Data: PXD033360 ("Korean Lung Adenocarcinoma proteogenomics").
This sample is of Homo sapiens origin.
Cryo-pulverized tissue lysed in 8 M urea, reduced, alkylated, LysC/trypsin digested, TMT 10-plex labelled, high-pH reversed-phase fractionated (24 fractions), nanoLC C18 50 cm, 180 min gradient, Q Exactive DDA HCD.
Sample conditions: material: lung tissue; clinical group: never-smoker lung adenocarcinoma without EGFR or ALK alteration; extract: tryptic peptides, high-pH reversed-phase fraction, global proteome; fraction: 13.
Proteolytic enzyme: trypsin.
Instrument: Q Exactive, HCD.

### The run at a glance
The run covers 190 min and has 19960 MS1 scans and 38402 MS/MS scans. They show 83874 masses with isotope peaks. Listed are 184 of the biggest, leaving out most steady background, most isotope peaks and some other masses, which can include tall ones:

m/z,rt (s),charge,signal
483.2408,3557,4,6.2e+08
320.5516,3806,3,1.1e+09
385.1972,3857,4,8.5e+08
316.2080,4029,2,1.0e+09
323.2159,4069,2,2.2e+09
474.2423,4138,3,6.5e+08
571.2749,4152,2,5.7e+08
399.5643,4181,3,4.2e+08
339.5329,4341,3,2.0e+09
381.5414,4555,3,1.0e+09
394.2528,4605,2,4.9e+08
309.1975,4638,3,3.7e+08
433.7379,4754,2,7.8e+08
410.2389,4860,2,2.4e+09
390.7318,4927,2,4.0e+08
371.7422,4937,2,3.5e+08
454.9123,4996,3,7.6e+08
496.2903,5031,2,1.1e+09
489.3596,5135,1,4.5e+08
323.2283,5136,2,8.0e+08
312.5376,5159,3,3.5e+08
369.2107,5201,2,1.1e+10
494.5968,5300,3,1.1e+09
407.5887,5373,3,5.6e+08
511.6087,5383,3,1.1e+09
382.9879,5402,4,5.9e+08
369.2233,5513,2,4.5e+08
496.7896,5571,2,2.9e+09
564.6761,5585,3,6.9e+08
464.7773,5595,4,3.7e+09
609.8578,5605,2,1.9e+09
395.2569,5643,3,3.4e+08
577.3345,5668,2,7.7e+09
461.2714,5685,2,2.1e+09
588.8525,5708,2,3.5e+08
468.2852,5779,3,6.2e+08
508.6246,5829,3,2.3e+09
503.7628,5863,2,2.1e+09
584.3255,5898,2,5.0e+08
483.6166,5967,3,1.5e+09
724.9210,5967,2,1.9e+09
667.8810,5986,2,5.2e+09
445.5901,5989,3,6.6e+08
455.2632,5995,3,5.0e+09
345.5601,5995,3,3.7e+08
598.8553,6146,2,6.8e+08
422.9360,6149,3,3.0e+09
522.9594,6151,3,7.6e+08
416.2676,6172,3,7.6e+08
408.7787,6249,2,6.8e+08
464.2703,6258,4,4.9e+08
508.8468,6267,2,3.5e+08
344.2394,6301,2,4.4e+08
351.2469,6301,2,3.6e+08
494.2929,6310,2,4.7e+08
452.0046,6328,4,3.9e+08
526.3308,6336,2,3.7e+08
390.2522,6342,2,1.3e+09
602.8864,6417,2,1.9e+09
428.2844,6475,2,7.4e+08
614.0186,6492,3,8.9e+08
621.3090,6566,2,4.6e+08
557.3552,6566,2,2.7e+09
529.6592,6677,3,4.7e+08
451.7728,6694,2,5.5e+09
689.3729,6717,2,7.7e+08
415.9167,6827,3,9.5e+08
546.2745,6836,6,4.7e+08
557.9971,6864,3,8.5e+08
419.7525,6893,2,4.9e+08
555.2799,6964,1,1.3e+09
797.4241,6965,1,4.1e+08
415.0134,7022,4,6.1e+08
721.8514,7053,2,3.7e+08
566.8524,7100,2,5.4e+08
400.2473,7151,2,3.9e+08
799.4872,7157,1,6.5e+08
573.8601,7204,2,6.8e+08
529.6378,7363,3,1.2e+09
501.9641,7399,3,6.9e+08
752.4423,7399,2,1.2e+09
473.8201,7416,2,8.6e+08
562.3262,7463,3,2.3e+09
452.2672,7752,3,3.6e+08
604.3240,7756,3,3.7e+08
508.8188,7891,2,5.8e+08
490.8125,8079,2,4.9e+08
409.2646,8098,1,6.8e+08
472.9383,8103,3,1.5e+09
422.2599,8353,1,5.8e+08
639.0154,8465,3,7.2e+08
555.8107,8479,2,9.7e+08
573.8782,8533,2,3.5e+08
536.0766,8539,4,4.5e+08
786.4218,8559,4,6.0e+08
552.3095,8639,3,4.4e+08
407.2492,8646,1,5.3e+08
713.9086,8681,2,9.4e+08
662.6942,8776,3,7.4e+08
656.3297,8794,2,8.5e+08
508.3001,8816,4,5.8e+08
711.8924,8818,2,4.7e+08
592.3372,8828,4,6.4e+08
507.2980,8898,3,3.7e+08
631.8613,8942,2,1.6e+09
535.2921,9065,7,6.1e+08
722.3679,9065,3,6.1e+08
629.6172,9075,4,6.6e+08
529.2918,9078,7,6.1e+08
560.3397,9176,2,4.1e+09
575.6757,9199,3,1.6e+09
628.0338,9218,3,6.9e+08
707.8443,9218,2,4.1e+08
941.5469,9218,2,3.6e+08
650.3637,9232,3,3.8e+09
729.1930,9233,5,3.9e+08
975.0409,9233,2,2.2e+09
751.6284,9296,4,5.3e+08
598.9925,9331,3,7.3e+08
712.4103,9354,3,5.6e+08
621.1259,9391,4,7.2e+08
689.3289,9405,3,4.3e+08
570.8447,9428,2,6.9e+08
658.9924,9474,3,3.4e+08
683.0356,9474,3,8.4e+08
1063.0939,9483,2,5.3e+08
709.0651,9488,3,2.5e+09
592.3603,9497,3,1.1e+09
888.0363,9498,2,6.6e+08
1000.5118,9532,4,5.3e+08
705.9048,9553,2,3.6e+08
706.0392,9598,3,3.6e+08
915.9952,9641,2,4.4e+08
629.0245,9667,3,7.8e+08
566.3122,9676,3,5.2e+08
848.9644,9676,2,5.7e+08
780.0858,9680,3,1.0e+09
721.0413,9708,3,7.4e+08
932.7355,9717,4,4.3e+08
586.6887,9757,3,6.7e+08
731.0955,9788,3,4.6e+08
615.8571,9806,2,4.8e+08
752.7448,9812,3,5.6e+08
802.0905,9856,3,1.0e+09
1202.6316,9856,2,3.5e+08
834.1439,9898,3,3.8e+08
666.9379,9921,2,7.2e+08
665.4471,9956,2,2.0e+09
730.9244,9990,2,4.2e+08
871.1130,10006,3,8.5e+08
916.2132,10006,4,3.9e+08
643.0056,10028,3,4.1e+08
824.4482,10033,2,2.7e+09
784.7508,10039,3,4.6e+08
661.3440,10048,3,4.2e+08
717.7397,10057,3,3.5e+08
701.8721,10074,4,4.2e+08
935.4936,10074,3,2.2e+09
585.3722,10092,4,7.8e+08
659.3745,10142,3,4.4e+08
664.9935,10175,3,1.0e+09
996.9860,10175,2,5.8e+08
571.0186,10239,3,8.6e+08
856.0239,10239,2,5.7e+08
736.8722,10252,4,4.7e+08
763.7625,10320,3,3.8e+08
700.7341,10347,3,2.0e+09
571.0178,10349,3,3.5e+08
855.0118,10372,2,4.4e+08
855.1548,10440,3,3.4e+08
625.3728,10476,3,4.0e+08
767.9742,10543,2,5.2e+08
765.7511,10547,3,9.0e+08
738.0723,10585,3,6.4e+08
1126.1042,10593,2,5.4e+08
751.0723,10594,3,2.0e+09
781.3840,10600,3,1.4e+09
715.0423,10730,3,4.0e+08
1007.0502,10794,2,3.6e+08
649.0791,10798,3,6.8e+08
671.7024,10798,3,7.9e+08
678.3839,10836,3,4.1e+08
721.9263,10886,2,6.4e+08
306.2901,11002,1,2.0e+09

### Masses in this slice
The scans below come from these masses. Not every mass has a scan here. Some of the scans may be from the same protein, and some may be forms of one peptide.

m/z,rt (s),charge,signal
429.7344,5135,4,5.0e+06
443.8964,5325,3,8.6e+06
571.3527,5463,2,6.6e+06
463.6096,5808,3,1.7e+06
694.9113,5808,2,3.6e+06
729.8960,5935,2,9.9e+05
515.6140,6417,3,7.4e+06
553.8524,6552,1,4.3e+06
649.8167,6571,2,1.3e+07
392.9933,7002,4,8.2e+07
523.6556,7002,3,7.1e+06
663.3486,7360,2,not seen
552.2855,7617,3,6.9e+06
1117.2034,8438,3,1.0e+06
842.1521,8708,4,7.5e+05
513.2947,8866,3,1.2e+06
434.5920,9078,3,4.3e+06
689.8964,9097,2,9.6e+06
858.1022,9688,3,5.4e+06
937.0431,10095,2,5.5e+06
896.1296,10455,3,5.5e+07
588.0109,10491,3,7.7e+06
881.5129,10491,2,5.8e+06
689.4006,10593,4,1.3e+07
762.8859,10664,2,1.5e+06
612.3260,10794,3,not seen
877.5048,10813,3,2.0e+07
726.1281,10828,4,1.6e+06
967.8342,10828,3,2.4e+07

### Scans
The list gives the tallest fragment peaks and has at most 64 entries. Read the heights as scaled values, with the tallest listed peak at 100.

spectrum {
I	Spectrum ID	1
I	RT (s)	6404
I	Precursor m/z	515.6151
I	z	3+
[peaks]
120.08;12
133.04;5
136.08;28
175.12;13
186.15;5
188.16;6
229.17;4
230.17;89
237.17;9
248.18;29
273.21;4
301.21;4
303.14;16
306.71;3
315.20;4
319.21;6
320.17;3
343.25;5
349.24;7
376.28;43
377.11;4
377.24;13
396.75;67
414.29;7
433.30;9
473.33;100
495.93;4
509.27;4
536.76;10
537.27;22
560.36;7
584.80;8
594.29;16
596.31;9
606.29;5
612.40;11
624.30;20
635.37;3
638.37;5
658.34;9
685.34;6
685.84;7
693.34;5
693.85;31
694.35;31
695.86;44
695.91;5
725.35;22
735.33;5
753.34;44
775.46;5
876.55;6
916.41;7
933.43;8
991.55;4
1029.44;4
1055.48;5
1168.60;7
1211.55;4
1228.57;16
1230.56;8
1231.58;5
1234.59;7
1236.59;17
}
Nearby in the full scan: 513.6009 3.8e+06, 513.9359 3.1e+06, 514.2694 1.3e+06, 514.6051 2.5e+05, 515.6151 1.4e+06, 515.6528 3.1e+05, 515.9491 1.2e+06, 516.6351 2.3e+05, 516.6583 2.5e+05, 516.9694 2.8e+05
Proposed peptides:
1. [+229.1629]-FC[+57.0215]SEYRPK[+229.1629] - confident
Source protein: High mobility group protein B1 (HMGB1, P09429) (or a close relative)
Fragment ions: imm(F) at 120.08 | imm(C(cam)) at 133.04 | imm(Y) at 136.08 | intact tag at 230.17 | y2^2 at 237.17 | y3-NH3^2 at 306.71 | int(YR) at 320.17 | a1 at 349.24 | y1 at 376.28 | int(C[+57.0215]SE) at 377.11 | b1 at 377.24 | y4^2 at 396.75 | y2 at 473.33 | a2 at 509.27 | b6^2 at 536.76 | b2 at 537.27 | y7^2 at 584.80 | a3 at 596.31 | b3-H2O at 606.29 | y3-NH3 at 612.40 | b3 at 624.30 | a4 at 725.35 | b4-H2O at 735.33 | b4 at 753.34 | y4-NH3 at 775.46 | b5 at 916.41 | y6-NH3 at 991.55 | b6-NH3 at 1055.48 | y7 at 1168.60

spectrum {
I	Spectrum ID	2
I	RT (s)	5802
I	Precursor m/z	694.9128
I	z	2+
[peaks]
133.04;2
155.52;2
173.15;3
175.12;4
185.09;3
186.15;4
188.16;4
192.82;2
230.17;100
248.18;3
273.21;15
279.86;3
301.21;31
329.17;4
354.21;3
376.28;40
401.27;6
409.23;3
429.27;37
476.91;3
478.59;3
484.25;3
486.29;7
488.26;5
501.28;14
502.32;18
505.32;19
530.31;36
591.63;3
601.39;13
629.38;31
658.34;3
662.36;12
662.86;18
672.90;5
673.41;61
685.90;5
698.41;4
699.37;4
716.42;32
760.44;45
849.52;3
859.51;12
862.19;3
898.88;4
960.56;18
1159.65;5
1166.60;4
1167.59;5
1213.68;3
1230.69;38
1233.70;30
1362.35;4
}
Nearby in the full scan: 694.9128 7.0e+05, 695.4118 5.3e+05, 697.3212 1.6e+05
Proposed peptides:
1. [+229.1629]-AQTVSPAEK[+229.1629] - confident
Source protein: Fascin (FSCN1, Q16658)
Fragment ions: int(SP) at 185.09 | intact tag at 230.17 | a1 at 273.21 | b1 at 301.21 | y1 at 376.28 | a2 at 401.27 | b2 at 429.27 | a3 at 502.32 | y2 at 505.32 | b3 at 530.31 | a4 at 601.39 | b4 at 629.38 | y4 at 673.41 | b5-H2O at 698.41 | b5 at 716.42 | y5 at 760.44 | y6 at 859.51 | y7 at 960.56

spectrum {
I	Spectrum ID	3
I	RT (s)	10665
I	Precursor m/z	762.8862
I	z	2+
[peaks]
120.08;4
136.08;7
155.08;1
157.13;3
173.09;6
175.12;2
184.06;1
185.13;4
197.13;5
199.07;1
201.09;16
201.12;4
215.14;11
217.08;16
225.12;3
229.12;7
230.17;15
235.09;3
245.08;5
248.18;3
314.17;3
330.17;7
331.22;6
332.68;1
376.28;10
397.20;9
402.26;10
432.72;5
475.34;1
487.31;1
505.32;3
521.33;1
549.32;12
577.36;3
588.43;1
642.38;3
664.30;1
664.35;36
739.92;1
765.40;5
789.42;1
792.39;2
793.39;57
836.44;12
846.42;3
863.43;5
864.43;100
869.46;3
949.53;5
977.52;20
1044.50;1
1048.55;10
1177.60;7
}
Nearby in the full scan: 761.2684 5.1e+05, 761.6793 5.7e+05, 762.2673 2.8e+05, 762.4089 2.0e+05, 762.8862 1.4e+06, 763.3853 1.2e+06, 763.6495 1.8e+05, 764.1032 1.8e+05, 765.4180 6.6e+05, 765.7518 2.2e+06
Proposed peptides:
1. [+229.1629]-TAFDEAIAELDT - confident
Source protein: 14-3-3 protein zeta/delta (YWHAZ, P63104) (or a close relative)
Fragment ions: imm(F) at 120.08 | int(AI-CO) at 157.13 | int(EA-CO) at 173.09 | int(AI) at 185.13 | int(EA) at 201.09 | int(LD-CO) at 201.12 | y2-H2O at 217.08 | int(LD) at 229.12 | intact tag at 230.17 | y2 at 235.09 | int(DE) at 245.08 | int(EAI) at 314.17 | y3-H2O at 330.17 | b1 at 331.22 | b2 at 402.26 | a3 at 521.33 | b3 at 549.32 | b4 at 664.35 | a5 at 765.40 | b5 at 793.39 | a6 at 836.44 | b6-H2O at 846.42 | b6 at 864.43 | a7 at 949.53 | b7 at 977.52 | b8 at 1048.55 | b9 at 1177.60

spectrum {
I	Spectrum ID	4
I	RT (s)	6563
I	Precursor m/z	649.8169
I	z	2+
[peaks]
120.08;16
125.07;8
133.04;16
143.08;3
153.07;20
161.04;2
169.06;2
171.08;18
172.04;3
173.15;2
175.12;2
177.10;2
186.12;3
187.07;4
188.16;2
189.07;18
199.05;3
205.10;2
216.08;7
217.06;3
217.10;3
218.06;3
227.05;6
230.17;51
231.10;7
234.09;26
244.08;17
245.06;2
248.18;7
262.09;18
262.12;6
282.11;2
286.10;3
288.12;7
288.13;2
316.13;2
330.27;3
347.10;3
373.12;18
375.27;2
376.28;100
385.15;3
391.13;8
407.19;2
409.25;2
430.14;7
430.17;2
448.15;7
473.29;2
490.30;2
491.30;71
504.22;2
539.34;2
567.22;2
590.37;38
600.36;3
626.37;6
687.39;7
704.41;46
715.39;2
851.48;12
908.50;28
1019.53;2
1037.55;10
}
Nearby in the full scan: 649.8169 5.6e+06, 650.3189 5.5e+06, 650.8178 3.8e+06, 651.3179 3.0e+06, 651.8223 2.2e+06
Proposed peptides:
1. C[+57.0215]TEGFNVDK[+229.1629] - confident
Source protein: Vitronectin (VTN, P04004)
Fragment ions: imm(F) at 120.08 | a1 at 133.04 | int(EG-H2O) at 169.06 | int(GF-CO) at 177.10 | int(EG) at 187.07 | int(GF) at 205.10 | intact tag at 230.17 | int(TE) at 231.10 | a2 at 234.09 | b2-H2O at 244.08 | b2 at 262.09 | int(FN) at 262.12 | int(TEG) at 288.12 | b3-H2O at 373.12 | y1 at 376.28 | b3 at 391.13 | b4-H2O at 430.14 | b4 at 448.15 | y2-H2O at 473.29 | y2 at 491.30 | y3 at 590.37 | y4-NH3 at 687.39 | y4 at 704.41 | y5 at 851.48 | y6 at 908.50 | y7-H2O at 1019.53 | y7 at 1037.55

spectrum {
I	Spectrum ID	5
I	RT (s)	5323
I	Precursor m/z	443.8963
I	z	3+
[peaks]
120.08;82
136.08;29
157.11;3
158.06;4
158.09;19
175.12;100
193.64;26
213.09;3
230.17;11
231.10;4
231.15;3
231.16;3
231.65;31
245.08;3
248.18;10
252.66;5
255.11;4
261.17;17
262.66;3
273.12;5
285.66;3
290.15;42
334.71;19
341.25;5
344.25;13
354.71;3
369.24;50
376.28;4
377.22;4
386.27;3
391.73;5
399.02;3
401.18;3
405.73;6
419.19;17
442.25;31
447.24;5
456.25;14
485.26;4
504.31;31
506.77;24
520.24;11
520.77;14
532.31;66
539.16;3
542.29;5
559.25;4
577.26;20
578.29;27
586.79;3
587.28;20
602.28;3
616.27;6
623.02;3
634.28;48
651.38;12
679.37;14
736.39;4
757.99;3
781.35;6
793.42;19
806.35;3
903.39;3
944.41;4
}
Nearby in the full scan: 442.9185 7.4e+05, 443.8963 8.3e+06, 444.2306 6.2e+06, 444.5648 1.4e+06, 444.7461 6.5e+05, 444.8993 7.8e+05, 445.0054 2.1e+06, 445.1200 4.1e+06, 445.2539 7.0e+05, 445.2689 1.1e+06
Proposed peptides:
1. [+229.1629]-RYFGGTEDR - confident
Source protein: Fascin (FSCN1, Q16658)
Fragment ions: imm(F) at 120.08 | imm(Y) at 136.08 | y1-H2O at 157.11 | y1-NH3 at 158.09 | y1 at 175.12 | b1^2 at 193.64 | int(TE-H2O) at 213.09 | intact tag at 230.17 | int(TE) at 231.10 | int(ED) at 245.08 | y2-NH3 at 273.12 | y2 at 290.15 | b4^2 at 377.22 | b1 at 386.27 | y3-H2O at 401.18 | b5^2 at 405.73 | y3 at 419.19 | b6-H2O^2 at 447.24 | b6^2 at 456.25 | y4 at 520.24 | b7^2 at 520.77 | b2-NH3 at 532.31 | y5-H2O at 559.25 | y5 at 577.26 | b8^2 at 578.29 | y6-H2O at 616.27 | y6 at 634.28 | b3-NH3 at 679.37 | b4-NH3 at 736.39 | y7 at 781.35 | b5-NH3 at 793.42 | y8 at 944.41

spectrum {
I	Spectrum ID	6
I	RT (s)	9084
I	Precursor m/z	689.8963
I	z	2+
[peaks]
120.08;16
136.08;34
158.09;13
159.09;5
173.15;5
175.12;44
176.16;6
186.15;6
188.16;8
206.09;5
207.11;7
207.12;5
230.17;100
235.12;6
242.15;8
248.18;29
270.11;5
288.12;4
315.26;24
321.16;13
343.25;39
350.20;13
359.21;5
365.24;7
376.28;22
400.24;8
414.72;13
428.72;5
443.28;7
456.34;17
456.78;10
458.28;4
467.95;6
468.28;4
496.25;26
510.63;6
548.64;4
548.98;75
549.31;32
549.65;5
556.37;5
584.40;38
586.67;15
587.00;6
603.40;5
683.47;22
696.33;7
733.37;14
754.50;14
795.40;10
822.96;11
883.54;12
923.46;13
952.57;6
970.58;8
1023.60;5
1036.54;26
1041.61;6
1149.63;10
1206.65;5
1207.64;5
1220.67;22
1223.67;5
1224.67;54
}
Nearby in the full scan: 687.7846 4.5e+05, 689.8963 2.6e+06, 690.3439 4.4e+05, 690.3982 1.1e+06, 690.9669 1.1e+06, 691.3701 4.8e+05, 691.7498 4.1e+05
Proposed peptides:
1. [+229.1629]-LLQVAESAYR - confident
Source protein: Electrogenic aspartate/glutamate antiporter SLC25A13, mitochondrial (SLC25A13, Q9UJS0)
Fragment ions: imm(Y) at 136.08 | y1-NH3 at 158.09 | y1 at 175.12 | intact tag at 230.17 | int(AES-H2O) at 270.11 | int(AES) at 288.12 | a1 at 315.26 | y2-NH3 at 321.16 | b1 at 343.25 | b2 at 456.34 | y4 at 496.25 | b3 at 584.40 | b4 at 683.47 | y6 at 696.33 | b5 at 754.50 | y7 at 795.40 | b6 at 883.54 | y8 at 923.46 | b7-H2O at 952.57 | b7 at 970.58 | b8-H2O at 1023.60 | y9 at 1036.54 | b8 at 1041.61

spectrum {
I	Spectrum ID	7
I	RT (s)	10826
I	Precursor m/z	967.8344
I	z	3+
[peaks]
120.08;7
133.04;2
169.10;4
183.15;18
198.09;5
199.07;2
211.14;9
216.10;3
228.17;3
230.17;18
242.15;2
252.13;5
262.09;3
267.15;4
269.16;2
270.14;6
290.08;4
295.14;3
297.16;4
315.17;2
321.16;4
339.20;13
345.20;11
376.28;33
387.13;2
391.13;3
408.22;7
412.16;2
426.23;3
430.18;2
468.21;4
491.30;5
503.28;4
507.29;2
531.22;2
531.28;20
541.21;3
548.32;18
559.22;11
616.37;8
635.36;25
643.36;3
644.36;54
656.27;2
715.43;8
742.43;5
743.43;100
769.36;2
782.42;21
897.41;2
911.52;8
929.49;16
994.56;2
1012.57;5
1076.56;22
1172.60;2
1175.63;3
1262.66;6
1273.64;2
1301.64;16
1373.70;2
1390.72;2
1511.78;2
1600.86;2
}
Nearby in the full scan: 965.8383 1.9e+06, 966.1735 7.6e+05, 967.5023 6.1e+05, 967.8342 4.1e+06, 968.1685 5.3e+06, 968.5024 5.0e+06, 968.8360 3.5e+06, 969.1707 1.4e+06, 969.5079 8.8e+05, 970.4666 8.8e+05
Proposed peptides:
1. [+229.1629]-DWLVPATC[+57.0215]EPIQSVFFFSGDK[+229.1629] - confident
Source protein: Vitronectin (VTN, P04004)
Fragment ions: imm(F) at 120.08 | imm(C(cam)) at 133.04 | int(PA) at 169.10 | int(PI-CO) at 183.15 | int(QS-H2O) at 198.09 | int(PI) at 211.14 | int(QS) at 216.10 | intact tag at 230.17 | int(IQ) at 242.15 | int(PAT-H2O) at 252.13 | int(TC[+57.0215]) at 262.09 | int(FF-CO) at 267.15 | int(PAT) at 270.14 | int(C[+57.0215]E) at 290.08 | int(FF) at 295.14 | int(QSV-H2O) at 297.16 | int(QSV) at 315.17 | int(PIQ) at 339.20 | b1 at 345.20 | y1 at 376.28 | int(C[+57.0215]EP) at 387.13 | int(TC[+57.0215]E) at 391.13 | int(PIQS) at 426.23 | int(PATC[+57.0215]) at 430.18 | y2 at 491.30 | a2 at 503.28 | b2 at 531.28 | y3 at 548.32 | int(PATC[+57.0215]E) at 559.22 | a3 at 616.37 | y4 at 635.36 | b3 at 644.36 | int(PATC[+57.0215]EP) at 656.27 | a4 at 715.43 | b4 at 743.43 | y5 at 782.42 | b6 at 911.52 | y6 at 929.49 | b7-H2O at 994.56 | b7 at 1012.57 | y7 at 1076.56 | b8 at 1172.60 | y8 at 1175.63 | y9 at 1262.66 | a9 at 1273.64 | b9 at 1301.64 | y10-NH3 at 1373.70 | y10 at 1390.72 | b11 at 1511.78 | y12 at 1600.86

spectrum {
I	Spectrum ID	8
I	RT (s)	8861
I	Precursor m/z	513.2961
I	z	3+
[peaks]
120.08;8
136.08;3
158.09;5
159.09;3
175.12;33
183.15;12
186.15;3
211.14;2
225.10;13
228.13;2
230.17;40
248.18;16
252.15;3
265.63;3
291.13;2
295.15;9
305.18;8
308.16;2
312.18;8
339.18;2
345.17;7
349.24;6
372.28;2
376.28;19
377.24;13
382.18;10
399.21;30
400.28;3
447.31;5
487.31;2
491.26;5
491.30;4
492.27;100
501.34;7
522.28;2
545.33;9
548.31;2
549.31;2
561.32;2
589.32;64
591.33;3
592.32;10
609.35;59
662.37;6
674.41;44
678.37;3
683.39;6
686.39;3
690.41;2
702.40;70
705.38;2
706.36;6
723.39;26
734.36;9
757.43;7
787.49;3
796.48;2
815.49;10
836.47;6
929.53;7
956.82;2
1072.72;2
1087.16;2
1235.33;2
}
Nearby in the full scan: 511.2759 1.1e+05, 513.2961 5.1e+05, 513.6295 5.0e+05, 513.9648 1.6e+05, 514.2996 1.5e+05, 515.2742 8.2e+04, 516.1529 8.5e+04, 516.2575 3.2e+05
Proposed peptides:
1. [+229.1629]-FDPLINPISHR - confident
Source protein: Pre-mRNA-processing-splicing factor 8 (PRPF8, Q6P2Q9)
Fragment ions: imm(F) at 120.08 | y1-NH3 at 158.09 | y1 at 175.12 | int(PL-CO) at 183.15 | int(PL) at 211.14 | int(SH) at 225.10 | int(IN) at 228.13 | intact tag at 230.17 | y2-NH3 at 295.15 | y5^2 at 305.18 | y2 at 312.18 | a1 at 349.24 | b1 at 377.24 | y3-NH3 at 382.18 | y3 at 399.21 | b2 at 492.27 | a3 at 561.32 | b3 at 589.32 | y5-H2O at 591.33 | y5-NH3 at 592.32 | y5 at 609.35 | a4 at 674.41 | b4 at 702.40 | y6-H2O at 705.38 | y6-NH3 at 706.36 | y6 at 723.39 | a5 at 787.49 | b5 at 815.49 | y7 at 836.47 | b6 at 929.53

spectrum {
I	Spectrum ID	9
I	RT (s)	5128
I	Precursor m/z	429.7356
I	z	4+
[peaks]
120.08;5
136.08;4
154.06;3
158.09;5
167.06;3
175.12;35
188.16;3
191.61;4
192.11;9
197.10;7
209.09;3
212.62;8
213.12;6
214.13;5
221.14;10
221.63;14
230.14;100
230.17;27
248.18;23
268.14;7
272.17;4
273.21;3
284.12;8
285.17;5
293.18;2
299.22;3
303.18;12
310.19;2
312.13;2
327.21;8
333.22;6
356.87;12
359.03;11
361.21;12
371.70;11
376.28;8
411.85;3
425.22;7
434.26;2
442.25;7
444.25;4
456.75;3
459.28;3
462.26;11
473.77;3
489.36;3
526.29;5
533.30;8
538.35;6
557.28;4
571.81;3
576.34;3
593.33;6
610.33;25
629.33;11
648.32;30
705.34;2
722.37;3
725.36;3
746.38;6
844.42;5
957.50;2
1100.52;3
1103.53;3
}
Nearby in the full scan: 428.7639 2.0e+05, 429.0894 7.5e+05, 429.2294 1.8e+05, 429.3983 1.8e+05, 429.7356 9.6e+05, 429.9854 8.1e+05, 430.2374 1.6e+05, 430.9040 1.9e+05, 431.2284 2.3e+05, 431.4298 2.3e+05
Proposed peptides:
1. [+229.1629]-MTADGRLPADQRR - confident
Source protein: Mitochondrial 2-oxoglutarate/malate carrier protein (SLC25A11, Q02978)
Fragment ions: y1-NH3 at 158.09 | y1 at 175.12 | y4^3 at 192.11 | int(GR) at 214.13 | y3-NH3^2 at 221.63 | y3^2 at 230.14 | intact tag at 230.17 | int(PAD) at 284.12 | int(QR) at 285.17 | int(GRL) at 327.21 | a1 at 333.22 | y9^3 at 356.87 | b1 at 361.21 | y6^2 at 371.70 | a2 at 434.26 | y3-NH3 at 442.25 | b2-H2O at 444.25 | y3 at 459.28 | b2 at 462.26 | y9-NH3^2 at 526.29 | b3 at 533.30 | y4-NH3 at 557.28 | b9^2 at 571.81 | b10^2 at 629.33 | b4 at 648.32 | b5 at 705.34 | y6-NH3 at 725.36 | b6-NH3 at 844.42 | b7-NH3 at 957.50

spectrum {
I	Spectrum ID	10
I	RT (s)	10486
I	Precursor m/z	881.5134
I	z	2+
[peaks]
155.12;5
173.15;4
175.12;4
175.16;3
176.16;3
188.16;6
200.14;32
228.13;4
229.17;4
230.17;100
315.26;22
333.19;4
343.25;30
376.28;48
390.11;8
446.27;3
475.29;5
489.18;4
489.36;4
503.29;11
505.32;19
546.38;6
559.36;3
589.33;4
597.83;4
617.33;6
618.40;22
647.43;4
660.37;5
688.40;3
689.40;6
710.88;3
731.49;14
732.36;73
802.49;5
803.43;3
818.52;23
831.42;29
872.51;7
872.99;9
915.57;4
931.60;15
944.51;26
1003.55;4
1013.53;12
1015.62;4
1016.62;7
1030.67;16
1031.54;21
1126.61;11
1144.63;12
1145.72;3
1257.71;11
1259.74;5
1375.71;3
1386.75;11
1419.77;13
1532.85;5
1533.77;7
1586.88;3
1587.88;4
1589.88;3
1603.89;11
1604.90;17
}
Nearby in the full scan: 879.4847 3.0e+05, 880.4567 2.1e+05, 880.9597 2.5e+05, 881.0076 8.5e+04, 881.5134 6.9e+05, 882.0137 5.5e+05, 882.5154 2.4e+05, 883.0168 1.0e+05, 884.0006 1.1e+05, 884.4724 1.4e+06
Proposed peptides:
1. [+229.1629]-IC[+57.0215]NDVLSLLEK[+229.1629] - confident
Source protein: 14-3-3 protein zeta/delta (YWHAZ, P63104)
Fragment ions: intact tag at 230.17 | a1 at 315.26 | b1 at 343.25 | y1 at 376.28 | int(C[+57.0215]ND) at 390.11 | a2 at 475.29 | int(C[+57.0215]NDV) at 489.18 | b2 at 503.29 | y2 at 505.32 | a3 at 589.33 | b3 at 617.33 | y3 at 618.40 | y4 at 731.49 | b4 at 732.36 | a5 at 803.43 | y5 at 818.52 | b5 at 831.42 | p-H2O^2 at 872.51 | p-NH3^2 at 872.99 | y6 at 931.60 | b6 at 944.51 | a7 at 1003.55 | b7-H2O at 1013.53 | y7 at 1030.67 | b7 at 1031.54 | b8-H2O at 1126.61 | b8 at 1144.63 | b9 at 1257.71 | y9 at 1259.74 | b10 at 1386.75 | y10 at 1419.77

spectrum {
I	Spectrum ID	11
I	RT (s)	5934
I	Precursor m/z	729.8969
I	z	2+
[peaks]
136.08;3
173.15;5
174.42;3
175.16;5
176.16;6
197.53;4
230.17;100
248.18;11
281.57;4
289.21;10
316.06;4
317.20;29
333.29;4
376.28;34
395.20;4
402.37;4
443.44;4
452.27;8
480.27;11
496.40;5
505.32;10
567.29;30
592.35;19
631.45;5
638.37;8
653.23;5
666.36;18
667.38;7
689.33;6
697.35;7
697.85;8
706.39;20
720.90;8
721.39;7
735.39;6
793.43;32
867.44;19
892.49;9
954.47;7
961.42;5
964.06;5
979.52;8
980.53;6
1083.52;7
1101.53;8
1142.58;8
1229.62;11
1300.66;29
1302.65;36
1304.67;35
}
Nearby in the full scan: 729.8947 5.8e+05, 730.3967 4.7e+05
Proposed peptides:
1. [+229.1629]-SYSVSNSEK[+229.1629] - confident
Source protein: Cathepsin B (CTSB, P07858)
Fragment ions: imm(Y) at 136.08 | intact tag at 230.17 | a1 at 289.21 | b1 at 317.20 | y1 at 376.28 | a2 at 452.27 | b2 at 480.27 | y2 at 505.32 | b3 at 567.29 | y3 at 592.35 | a4 at 638.37 | b4 at 666.36 | y4 at 706.39 | p-H2O^2 at 720.90 | p-NH3^2 at 721.39 | b5-H2O at 735.39 | y5 at 793.43 | b6 at 867.44 | y6 at 892.49 | b7 at 954.47 | y7 at 979.52 | b8 at 1083.52 | y8 at 1142.58

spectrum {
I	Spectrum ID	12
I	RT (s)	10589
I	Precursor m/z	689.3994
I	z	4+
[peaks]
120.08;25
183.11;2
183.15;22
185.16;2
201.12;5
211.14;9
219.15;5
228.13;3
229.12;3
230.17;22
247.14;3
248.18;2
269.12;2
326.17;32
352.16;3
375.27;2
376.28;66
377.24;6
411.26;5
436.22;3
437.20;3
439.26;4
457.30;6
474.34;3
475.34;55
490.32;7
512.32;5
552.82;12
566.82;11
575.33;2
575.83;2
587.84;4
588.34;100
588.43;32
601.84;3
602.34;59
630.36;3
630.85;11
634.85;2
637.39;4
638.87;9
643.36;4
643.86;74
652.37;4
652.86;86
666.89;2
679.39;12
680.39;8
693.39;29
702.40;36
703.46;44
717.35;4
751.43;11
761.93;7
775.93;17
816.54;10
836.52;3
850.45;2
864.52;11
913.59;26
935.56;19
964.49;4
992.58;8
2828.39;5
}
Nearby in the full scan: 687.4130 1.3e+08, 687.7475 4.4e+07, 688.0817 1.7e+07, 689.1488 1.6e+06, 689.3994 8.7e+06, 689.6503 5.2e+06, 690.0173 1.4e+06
Proposed peptides:
1. [+229.1629]-FLFGGLAGM[+15.9949]GATVFVQPLDLVK[+229.1629] - confident
Source protein: Mitochondrial 2-oxoglutarate/malate carrier protein (SLC25A11, Q02978)
Fragment ions: imm(F) at 120.08 | int(GGL) at 228.13 | intact tag at 230.17 | int(PLD) at 326.17 | y1 at 376.28 | b1 at 377.24 | int(PLDL) at 439.26 | y6^2 at 457.30 | y2 at 475.34 | b2 at 490.32 | y7-H2O^2 at 512.32 | y3 at 588.43 | b3 at 637.39 | y4 at 703.46 | b5 at 751.43 | y5 at 816.54 | a6 at 836.52 | b6 at 864.52 | y6 at 913.59 | b7 at 935.56 | b8 at 992.58

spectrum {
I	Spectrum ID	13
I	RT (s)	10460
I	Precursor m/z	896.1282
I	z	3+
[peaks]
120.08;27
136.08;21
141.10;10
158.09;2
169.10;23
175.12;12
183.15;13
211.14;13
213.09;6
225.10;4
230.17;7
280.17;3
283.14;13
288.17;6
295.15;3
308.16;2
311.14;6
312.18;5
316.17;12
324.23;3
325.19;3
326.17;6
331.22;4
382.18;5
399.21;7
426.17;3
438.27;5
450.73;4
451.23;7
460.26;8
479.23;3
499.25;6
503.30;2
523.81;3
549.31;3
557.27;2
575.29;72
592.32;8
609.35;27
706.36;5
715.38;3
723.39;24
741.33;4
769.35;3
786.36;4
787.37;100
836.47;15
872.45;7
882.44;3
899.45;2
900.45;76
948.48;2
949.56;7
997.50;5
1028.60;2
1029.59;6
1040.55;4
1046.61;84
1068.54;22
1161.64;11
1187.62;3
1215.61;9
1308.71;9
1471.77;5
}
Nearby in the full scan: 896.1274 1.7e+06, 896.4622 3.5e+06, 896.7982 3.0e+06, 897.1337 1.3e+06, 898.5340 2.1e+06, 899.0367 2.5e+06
Compared with scan 8, the neutral mass is about 1148.50 Da heavier. Recurring here: that scan's y1, y2, y3, y5, y6 and y7.
Proposed peptides:
1. [+229.1629]-TEDPDLPAFYFDPLINPISHR - confident
Source protein: Pre-mRNA-processing-splicing factor 8 (PRPF8, Q6P2Q9)
Fragment ions: imm(F) at 120.08 | imm(Y) at 136.08 | int(PA-CO) at 141.10 | y1-NH3 at 158.09 | int(PA) at 169.10 | y1 at 175.12 | int(LP-CO) at 183.15 | int(LP) at 211.14 | int(DP) at 213.09 | int(SH) at 225.10 | intact tag at 230.17 | int(FY-CO) at 283.14 | y2-NH3 at 295.15 | int(FY) at 311.14 | y2 at 312.18 | int(PAF) at 316.17 | int(PLI) at 324.23 | int(INP) at 325.19 | int(PDL) at 326.17 | b1 at 331.22 | y3-NH3 at 382.18 | y3 at 399.21 | int(YFD) at 426.17 | int(PLIN) at 438.27 | b2 at 460.26 | int(PAFY) at 479.23 | y9^2 at 523.81 | b3-H2O at 557.27 | b3 at 575.29 | y5-NH3 at 592.32 | y5 at 609.35 | y6-NH3 at 706.36 | y6 at 723.39 | int(PAFYFD) at 741.33 | b5-H2O at 769.35 | b5 at 787.37 | y7 at 836.47 | a6 at 872.45 | b6-H2O at 882.44 | b6 at 900.45 | y8 at 949.56 | b7 at 997.50 | y9-H2O at 1028.60 | y9-NH3 at 1029.59 | a8 at 1040.55 | y9 at 1046.61 | b8 at 1068.54 | y10 at 1161.64 | a9 at 1187.62 | b9 at 1215.61 | y11 at 1308.71 | y12 at 1471.77

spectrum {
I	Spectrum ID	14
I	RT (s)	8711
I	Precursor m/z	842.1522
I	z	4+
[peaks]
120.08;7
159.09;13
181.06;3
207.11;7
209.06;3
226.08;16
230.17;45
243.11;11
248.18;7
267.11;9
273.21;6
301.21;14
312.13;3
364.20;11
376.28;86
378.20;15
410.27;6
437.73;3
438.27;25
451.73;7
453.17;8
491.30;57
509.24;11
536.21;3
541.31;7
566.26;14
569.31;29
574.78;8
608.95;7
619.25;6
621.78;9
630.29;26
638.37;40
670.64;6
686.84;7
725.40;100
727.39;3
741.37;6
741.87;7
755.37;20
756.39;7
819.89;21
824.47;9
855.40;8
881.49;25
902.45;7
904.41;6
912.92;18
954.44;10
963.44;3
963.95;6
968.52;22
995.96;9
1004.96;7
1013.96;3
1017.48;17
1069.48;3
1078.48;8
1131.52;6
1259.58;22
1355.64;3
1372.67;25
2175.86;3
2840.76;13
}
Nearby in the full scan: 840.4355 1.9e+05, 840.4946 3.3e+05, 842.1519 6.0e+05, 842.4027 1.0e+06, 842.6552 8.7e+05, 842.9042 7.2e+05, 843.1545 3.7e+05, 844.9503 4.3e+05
Proposed peptides:
1. [+229.1629]-AHMWFDNQIHEADTTENQSGVSFDK[+229.1629] - confident
Source protein: Sodium/potassium-transporting ATPase subunit alpha-1 (ATP1A1, P05023)
Fragment ions: imm(F) at 120.08 | imm(W) at 159.09 | intact tag at 230.17 | int(NQ) at 243.11 | int(HE) at 267.11 | a1 at 273.21 | b1 at 301.21 | y1 at 376.28 | b4^2 at 378.20 | a2 at 410.27 | b2 at 438.27 | b5^2 at 451.73 | int(HEAD) at 453.17 | y2 at 491.30 | b6^2 at 509.24 | a3 at 541.31 | b7^2 at 566.26 | b3 at 569.31 | b13^3 at 608.95 | b8-NH3^2 at 621.78 | b8^2 at 630.29 | y3 at 638.37 | b9^2 at 686.84 | y4 at 725.40 | b11^2 at 819.89 | y5 at 824.47 | b12^2 at 855.40 | y6 at 881.49 | b5 at 902.45 | b13-NH3^2 at 904.41 | b13^2 at 912.92 | b14-H2O^2 at 954.44 | b14^2 at 963.44 | b14^2 M+1 at 963.95 | y7 at 968.52 | b15-H2O^2 at 1004.96 | b15^2 at 1013.96 | b6 at 1017.48 | b16-H2O^2 at 1069.48 | b16^2 at 1078.48 | b7 at 1131.52 | b8 at 1259.58 | b9-NH3 at 1355.64 | b9 at 1372.67

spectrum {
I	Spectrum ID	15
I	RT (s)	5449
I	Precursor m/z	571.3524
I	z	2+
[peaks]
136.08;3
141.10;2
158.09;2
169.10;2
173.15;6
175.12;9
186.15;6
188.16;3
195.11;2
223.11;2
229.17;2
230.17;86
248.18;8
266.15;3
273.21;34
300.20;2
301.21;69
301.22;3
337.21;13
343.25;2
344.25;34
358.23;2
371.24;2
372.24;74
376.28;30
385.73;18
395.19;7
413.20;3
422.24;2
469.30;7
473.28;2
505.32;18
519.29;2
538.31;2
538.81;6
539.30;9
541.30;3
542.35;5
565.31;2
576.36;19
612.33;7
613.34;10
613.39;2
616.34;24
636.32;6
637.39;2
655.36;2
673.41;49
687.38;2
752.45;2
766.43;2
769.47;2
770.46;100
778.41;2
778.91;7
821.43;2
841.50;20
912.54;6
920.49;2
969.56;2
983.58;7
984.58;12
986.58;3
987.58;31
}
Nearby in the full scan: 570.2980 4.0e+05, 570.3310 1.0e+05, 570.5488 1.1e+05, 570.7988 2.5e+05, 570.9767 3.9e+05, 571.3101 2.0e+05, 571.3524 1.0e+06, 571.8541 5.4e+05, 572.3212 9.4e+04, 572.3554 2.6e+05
Proposed peptides:
1. [+229.1629]-AAPAQ[+0.9840]PK[+229.1629] - possible
2. [+229.1629]-AAPAPQ[+0.9840]K[+229.1629] - unlikely
Source protein: RNA helicase aquarius (AQR, O60306), if the peptide is right
Fragment ions for the first candidate: int(AP-CO) at 141.10 | int(AP) at 169.10 | intact tag at 230.17 | a1 at 273.21 | b1 at 301.21 | y4^2 at 337.21 | a2 at 344.25 | b2 at 372.24 | y1 at 376.28 | y5^2 at 385.73 | int(PAQ[+0.9840]P) at 395.19 | b3 at 469.30 | y4 at 673.41 | b6 at 766.43 | y5 at 770.46 | y6 at 841.50

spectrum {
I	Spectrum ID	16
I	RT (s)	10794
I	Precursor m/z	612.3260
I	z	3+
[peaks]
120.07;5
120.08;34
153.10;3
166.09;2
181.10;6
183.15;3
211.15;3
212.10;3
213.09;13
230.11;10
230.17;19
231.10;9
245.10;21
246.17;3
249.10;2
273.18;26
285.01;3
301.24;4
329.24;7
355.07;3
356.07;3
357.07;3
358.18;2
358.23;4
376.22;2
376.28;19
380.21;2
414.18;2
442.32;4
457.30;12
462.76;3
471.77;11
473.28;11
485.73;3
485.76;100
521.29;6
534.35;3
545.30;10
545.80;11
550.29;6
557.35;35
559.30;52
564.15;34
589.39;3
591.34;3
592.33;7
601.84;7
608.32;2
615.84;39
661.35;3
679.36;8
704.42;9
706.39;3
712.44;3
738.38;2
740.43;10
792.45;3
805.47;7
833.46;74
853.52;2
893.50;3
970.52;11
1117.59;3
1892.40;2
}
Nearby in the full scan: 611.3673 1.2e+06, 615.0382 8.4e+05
Proposed peptides:
1. [+229.1629]-VLDFEHFLPM[+15.9949]LQT - likely
2. [+229.1629]-VLDFEHFLP[+15.9949]MLQT - unlikely
Source protein: Myosin light polypeptide 6 (MYL6, P60660)
Fragment ions for the first candidate: y1 at 120.07 | imm(F) at 120.08 | int(LP-CO) at 183.15 | int(LP) at 211.15 | y2-H2O at 230.11 | intact tag at 230.17 | y2-NH3 at 231.10 | int(PM[+15.9949]) at 245.10 | a1 at 301.24 | b1 at 329.24 | int(LPM[+15.9949]) at 358.18 | int(FEH) at 414.18 | b2 at 442.32 | b6^2 at 485.76 | b7-H2O^2 at 550.29 | b3 at 557.35 | b7^2 at 559.30 | b8^2 at 615.84 | b4 at 704.42 | a5 at 805.47 | b5 at 833.46 | b6 at 970.52 | b7 at 1117.59

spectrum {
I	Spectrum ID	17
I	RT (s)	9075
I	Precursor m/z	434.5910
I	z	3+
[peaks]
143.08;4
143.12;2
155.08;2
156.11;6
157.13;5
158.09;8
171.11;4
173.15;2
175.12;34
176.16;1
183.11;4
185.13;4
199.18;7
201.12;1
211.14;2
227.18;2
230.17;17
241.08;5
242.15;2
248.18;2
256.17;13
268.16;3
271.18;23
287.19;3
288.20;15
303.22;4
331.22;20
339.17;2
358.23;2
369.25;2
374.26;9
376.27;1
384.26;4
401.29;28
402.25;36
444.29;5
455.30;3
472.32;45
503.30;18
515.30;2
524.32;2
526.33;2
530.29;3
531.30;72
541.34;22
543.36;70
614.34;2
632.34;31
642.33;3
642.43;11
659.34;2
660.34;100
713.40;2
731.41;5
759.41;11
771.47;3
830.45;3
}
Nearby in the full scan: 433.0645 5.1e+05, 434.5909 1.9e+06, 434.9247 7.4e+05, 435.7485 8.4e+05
Proposed peptides:
1. [+229.1629]-TAEEVAALIR - confident
Source protein: Pre-mRNA-processing-splicing factor 8 (PRPF8, Q6P2Q9)
Fragment ions: int(AA) at 143.08 | int(VA-CO) at 143.12 | int(AL-CO) at 157.13 | y1-NH3 at 158.09 | int(VA) at 171.11 | y1 at 175.12 | int(AL) at 185.13 | int(LI-CO) at 199.18 | int(LI) at 227.18 | intact tag at 230.17 | int(VAA) at 242.15 | int(AAL) at 256.17 | y2-NH3 at 271.18 | y2 at 288.20 | a1 at 303.22 | b1 at 331.22 | int(AALI) at 369.25 | a2 at 374.26 | y3-NH3 at 384.26 | y3 at 401.29 | b2 at 402.25 | y4-NH3 at 455.30 | y4 at 472.32 | a3 at 503.30 | y5-NH3 at 526.33 | b3 at 531.30 | y5 at 543.36 | a4 at 632.34 | b4-H2O at 642.33 | y6 at 642.43 | b4 at 660.34 | a5 at 731.41 | b5 at 759.41 | y7 at 771.47 | b6 at 830.45

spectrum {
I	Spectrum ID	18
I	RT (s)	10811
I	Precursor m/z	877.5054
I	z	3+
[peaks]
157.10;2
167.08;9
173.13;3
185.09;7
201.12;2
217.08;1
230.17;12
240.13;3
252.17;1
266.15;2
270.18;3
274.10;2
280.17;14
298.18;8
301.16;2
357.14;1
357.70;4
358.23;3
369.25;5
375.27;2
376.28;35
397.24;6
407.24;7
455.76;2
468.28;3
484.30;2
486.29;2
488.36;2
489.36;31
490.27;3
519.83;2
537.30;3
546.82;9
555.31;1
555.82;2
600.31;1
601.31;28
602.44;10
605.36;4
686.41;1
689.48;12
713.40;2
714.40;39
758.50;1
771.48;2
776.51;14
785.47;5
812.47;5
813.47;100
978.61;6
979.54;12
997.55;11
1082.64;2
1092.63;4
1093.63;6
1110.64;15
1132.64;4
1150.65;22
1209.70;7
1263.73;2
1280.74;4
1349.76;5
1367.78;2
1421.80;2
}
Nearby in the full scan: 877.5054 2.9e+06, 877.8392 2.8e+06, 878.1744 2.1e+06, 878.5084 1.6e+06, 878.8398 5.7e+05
Proposed peptides:
1. [+229.1629]-QQDIVPSLVASIGDTTSSLLK[+229.1629] - confident
Source protein: Intermembrane lipid transfer protein VPS13C (VPS13C, Q709C8)
Fragment ions: int(PS-CO) at 157.10 | int(PS-H2O) at 167.08 | int(SL-CO) at 173.13 | int(PS) at 185.09 | int(SL) at 201.12 | int(DT) at 217.08 | intact tag at 230.17 | int(GDT) at 274.10 | int(PSL-H2O) at 280.17 | int(PSL) at 298.18 | b1 at 358.23 | y1 at 376.28 | int(IVPS) at 397.24 | b2-H2O at 468.28 | b2 at 486.29 | y2 at 489.36 | int(PSLVAS) at 555.31 | b3 at 601.31 | y3 at 602.44 | a4 at 686.41 | y4 at 689.48 | b4 at 714.40 | y5-H2O at 758.50 | y5 at 776.51 | a5 at 785.47 | b5 at 813.47 | y7 at 978.61 | b7-H2O at 979.54 | b7 at 997.55 | a8 at 1082.64 | b8-H2O at 1092.63 | y8 at 1093.63 | b8 at 1110.64 | y9-H2O at 1132.64 | y9 at 1150.65 | b9 at 1209.70 | y10 at 1263.73 | b10 at 1280.74 | b11-H2O at 1349.76 | b11 at 1367.78 | y12 at 1421.80

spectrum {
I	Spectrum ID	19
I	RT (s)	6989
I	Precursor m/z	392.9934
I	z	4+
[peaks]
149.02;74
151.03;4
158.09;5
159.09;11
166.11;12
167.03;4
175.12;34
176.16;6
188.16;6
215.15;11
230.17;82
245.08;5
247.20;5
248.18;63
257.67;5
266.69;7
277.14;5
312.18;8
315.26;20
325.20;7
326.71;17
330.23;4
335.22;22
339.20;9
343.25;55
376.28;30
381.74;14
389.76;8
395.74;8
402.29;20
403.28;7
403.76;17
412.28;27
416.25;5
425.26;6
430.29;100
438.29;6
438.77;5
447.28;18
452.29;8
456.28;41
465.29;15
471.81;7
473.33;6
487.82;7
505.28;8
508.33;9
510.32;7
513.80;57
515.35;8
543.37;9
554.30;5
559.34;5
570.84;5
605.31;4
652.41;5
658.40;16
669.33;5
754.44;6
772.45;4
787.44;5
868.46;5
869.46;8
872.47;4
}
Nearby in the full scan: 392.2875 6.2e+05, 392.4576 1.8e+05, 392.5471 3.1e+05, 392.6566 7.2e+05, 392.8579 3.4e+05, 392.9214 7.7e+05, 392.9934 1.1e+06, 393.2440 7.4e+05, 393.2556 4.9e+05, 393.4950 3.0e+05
Proposed peptides:
1. [+229.1629]-LSLDELHRK[+229.1629] - confident
Source protein: Sodium/potassium-transporting ATPase subunit alpha-1 (ATP1A1, P05023)
Fragment ions: intact tag at 230.17 | int(DE) at 245.08 | y2^2 at 266.69 | a1 at 315.26 | y3-NH3^2 at 326.71 | y3^2 at 335.22 | b1 at 343.25 | y1 at 376.28 | a2 at 402.29 | b2-H2O at 412.28 | b2 at 430.29 | y5-H2O^2 at 447.28 | y5^2 at 456.28 | y6-NH3^2 at 505.28 | y6^2 at 513.80 | y2-NH3 at 515.35 | b3 at 543.37 | y3-NH3 at 652.41 | b4 at 658.40 | b5 at 787.44

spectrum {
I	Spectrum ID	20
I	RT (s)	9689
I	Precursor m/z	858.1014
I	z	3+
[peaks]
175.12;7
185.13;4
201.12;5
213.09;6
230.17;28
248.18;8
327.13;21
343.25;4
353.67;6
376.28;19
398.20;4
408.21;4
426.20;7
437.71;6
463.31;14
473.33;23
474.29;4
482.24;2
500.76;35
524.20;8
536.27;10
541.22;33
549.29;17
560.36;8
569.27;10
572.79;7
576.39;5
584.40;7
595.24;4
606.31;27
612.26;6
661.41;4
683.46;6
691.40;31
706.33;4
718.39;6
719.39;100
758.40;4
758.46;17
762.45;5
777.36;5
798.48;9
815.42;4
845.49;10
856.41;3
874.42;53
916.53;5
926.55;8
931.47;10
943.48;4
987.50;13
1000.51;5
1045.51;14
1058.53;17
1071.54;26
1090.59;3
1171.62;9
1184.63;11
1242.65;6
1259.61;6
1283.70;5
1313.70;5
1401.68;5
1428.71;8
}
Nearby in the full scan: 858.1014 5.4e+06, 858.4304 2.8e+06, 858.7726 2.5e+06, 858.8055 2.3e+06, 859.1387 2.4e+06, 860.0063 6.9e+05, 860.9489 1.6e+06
Proposed peptides:
1. [+229.1629]-GFDGIPDNVDAALALPAHSYSGR - confident
Source protein: Vitronectin (VTN, P04004)
Fragment ions: y1 at 175.12 | int(AL) at 185.13 | int(PD) at 213.09 | intact tag at 230.17 | int(PDN) at 327.13 | y6^2 at 353.67 | int(PDNV) at 426.20 | y8^2 at 437.71 | y4 at 482.24 | int(PDNVD) at 541.22 | b3 at 549.29 | y5 at 569.27 | b4 at 606.31 | int(PDNVDA) at 612.26 | a5 at 691.40 | y6 at 706.33 | b5 at 719.39 | y7 at 777.36 | y8-H2O at 856.41 | y8 at 874.42 | b7 at 931.47 | y9 at 987.50 | b8 at 1045.51 | y10 at 1058.53 | y11 at 1171.62 | y12 at 1242.65 | b10 at 1259.61 | y13 at 1313.70 | b12 at 1401.68 | y14 at 1428.71

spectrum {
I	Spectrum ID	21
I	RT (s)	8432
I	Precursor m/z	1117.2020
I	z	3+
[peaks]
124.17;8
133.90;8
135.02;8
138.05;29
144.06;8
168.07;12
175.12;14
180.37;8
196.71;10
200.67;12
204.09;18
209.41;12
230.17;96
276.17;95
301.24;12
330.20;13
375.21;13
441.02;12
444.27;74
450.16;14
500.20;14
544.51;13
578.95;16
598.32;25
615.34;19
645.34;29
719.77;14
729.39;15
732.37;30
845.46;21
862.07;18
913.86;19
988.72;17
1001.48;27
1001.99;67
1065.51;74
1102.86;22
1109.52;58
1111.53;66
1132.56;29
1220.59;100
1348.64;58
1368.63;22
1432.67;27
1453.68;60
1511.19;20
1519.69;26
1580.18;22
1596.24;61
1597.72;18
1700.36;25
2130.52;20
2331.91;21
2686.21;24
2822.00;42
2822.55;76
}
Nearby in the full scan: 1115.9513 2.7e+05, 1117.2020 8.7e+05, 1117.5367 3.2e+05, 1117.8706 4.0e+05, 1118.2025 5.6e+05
Proposed peptides:
1. [+229.1629]-VDNSSLTGESEPQTRSPDFTNENPLETR - confident
Source protein: Sodium/potassium-transporting ATPase subunit alpha-1 (ATP1A1, P05023)
Fragment ions: y1 at 175.12 | intact tag at 230.17 | y2 at 276.17 | a1 at 301.24 | b2 at 444.27 | y5-NH3 at 598.32 | y5 at 615.34 | b4 at 645.34 | y6 at 729.39 | b5 at 732.37 | b6 at 845.46 | y17^2 at 1001.48 | b18^2 at 1065.51 | y19^2 at 1109.52 | p-NH3^3 at 1111.53 | b9 at 1132.56 | y10 at 1220.59 | b11 at 1348.64 | y12 at 1432.67 | y26^2 at 1453.68 | y27^2 at 1511.19 | y13 at 1519.69

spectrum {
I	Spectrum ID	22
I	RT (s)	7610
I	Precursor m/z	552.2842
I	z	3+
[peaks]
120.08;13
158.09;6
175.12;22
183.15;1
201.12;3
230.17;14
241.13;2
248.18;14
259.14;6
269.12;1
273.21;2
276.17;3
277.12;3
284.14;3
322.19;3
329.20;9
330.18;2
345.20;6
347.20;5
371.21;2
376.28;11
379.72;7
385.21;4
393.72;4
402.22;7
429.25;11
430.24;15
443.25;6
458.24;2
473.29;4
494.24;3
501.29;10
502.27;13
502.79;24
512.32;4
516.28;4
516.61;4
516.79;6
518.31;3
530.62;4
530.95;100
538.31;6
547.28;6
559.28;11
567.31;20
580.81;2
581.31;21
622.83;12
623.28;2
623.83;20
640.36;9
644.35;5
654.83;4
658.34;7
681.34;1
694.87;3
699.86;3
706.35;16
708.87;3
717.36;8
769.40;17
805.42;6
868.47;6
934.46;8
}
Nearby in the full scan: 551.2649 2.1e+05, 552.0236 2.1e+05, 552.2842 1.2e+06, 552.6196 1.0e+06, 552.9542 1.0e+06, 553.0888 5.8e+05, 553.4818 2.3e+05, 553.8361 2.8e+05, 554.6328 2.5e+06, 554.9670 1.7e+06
Proposed peptides:
1. [+229.1629]-DGVREVFEM[+15.9949]ATR - confident
Source protein: Transforming protein RhoA (RHOA, P61586)
Fragment ions: imm(F) at 120.08 | y1-NH3 at 158.09 | y1 at 175.12 | intact tag at 230.17 | y2-NH3 at 259.14 | y2 at 276.17 | b4^2 at 329.20 | y3-NH3 at 330.18 | b1 at 345.20 | y3 at 347.20 | b5-NH3^2 at 385.21 | b5^2 at 393.72 | b2 at 402.22 | y4-CH4SO at 430.24 | b6^2 at 443.25 | a3 at 473.29 | y4 at 494.24 | b3 at 501.29 | b7^2 at 516.79 | p-CH4SO^3 at 530.95 | y5-CH4SO at 559.28 | b8^2 at 581.31 | y5 at 623.28 | b4-NH3 at 640.36 | b9^2 at 654.83 | b10-H2O^2 at 681.34 | y6-CH4SO at 706.35 | b5-NH3 at 769.40 | y7-CH4SO at 805.42 | b6-NH3 at 868.47 | y8-CH4SO at 934.46

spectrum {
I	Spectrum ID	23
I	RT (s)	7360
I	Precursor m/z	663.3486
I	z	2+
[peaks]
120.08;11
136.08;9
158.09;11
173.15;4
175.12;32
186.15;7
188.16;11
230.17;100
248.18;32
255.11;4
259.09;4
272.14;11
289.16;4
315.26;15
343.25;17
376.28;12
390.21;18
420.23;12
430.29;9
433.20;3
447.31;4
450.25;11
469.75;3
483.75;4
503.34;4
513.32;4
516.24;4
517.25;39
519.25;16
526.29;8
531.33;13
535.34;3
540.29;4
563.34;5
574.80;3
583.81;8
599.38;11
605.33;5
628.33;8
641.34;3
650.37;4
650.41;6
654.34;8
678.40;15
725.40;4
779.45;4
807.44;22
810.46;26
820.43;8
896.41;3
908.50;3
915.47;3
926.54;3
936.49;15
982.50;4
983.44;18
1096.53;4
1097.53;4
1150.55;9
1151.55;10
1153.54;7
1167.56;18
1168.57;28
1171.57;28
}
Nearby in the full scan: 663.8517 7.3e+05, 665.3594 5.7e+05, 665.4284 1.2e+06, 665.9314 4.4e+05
Proposed peptides:
1. [+229.1629]-LSTFEETNR - confident
Source protein: Outer dense fiber protein 2 (ODF2, Q5BJF6)
Fragment ions: imm(F) at 120.08 | y1-NH3 at 158.09 | y1 at 175.12 | intact tag at 230.17 | y2-NH3 at 272.14 | y2 at 289.16 | a1 at 315.26 | b1 at 343.25 | y3 at 390.21 | b2 at 430.29 | a3 at 503.34 | b3-H2O at 513.32 | y4 at 519.25 | b3 at 531.33 | a4 at 650.41 | p-H2O^2 at 654.34 | b4 at 678.40 | a5 at 779.45 | b5 at 807.44 | y7 at 896.41 | a6 at 908.50 | b6 at 936.49 | y8 at 983.44

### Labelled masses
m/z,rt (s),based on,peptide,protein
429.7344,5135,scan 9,[+229.1629]-MTADGRLPADQRR,SLC25A11
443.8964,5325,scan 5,[+229.1629]-RYFGGTEDR,FSCN1
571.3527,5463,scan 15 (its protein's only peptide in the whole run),[+229.1629]-AAPAQ[+0.9840]PK[+229.1629] (uncertain),"AQR, if the peptide is right (rests on one peptide)"
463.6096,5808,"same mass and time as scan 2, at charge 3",[+229.1629]-AQTVSPAEK[+229.1629],FSCN1
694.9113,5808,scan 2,[+229.1629]-AQTVSPAEK[+229.1629],FSCN1
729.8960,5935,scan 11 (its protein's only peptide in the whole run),[+229.1629]-SYSVSNSEK[+229.1629],CTSB (rests on one peptide)
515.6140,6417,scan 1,[+229.1629]-FC[+57.0215]SEYRPK[+229.1629],HMGB1 (or a close relative)
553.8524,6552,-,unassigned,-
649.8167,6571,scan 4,C[+57.0215]TEGFNVDK[+229.1629],VTN
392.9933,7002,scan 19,[+229.1629]-LSLDELHRK[+229.1629],ATP1A1
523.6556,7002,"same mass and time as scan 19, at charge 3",[+229.1629]-LSLDELHRK[+229.1629],ATP1A1
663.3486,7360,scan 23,[+229.1629]-LSTFEETNR,ODF2
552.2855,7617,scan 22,[+229.1629]-DGVREVFEM[+15.9949]ATR,RHOA
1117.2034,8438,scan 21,[+229.1629]-VDNSSLTGESEPQTRSPDFTNENPLETR,ATP1A1
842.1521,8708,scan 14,[+229.1629]-AHMWFDNQIHEADTTENQSGVSFDK[+229.1629],ATP1A1
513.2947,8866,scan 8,[+229.1629]-FDPLINPISHR,PRPF8
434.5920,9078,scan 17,[+229.1629]-TAEEVAALIR,PRPF8
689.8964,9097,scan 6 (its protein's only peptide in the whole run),[+229.1629]-LLQVAESAYR,SLC25A13 (rests on one peptide)
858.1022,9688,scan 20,[+229.1629]-GFDGIPDNVDAALALPAHSYSGR,VTN
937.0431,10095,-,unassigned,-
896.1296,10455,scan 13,[+229.1629]-TEDPDLPAFYFDPLINPISHR,PRPF8
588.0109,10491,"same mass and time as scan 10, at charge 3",[+229.1629]-IC[+57.0215]NDVLSLLEK[+229.1629],YWHAZ
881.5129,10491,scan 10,[+229.1629]-IC[+57.0215]NDVLSLLEK[+229.1629],YWHAZ
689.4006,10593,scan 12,[+229.1629]-FLFGGLAGM[+15.9949]GATVFVQPLDLVK[+229.1629],SLC25A11
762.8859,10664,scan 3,[+229.1629]-TAFDEAIAELDT,YWHAZ (or a close relative)
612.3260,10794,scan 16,[+229.1629]-VLDFEHFLPM[+15.9949]LQT (site uncertain),MYL6
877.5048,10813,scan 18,[+229.1629]-QQDIVPSLVASIGDTTSSLLK[+229.1629],VPS13C
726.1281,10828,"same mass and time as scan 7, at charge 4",[+229.1629]-DWLVPATC[+57.0215]EPIQSVFFFSGDK[+229.1629],VTN
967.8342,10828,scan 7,[+229.1629]-DWLVPATC[+57.0215]EPIQSVFFFSGDK[+229.1629],VTN

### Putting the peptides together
- Scans 2 and 5: 2 peptides of Fascin (FSCN1, Q16658). These scans cover residues 110-118 and 123-131 of its 493 residues.
- Scans 3 and 10: 2 peptides of 14-3-3 protein zeta/delta (YWHAZ, P63104). These scans cover residues 93-103 and 194-205 of its 245 residues. 1 of the peptides could also come from a close relative.
- Scans 4, 7 and 20: 3 peptides of Vitronectin (VTN, P04004). These scans cover residues 28-36, 246-268 and 423-443 of its 478 residues.
- Scans 8, 13 and 17: 3 peptides of Pre-mRNA-processing-splicing factor 8 (PRPF8, Q6P2Q9). These scans cover residues 342-362 and 1841-1850 of its 2335 residues.
- Scans 9 and 12: 2 peptides of Mitochondrial 2-oxoglutarate/malate carrier protein (SLC25A11, Q02978). These scans cover residues 25-46 and 147-159 of its 314 residues.
- Scans 14, 19 and 21: 3 peptides of Sodium/potassium-transporting ATPase subunit alpha-1 (ATP1A1, P05023). These scans cover residues 46-54, 213-240 and 389-413 of its 1023 residues.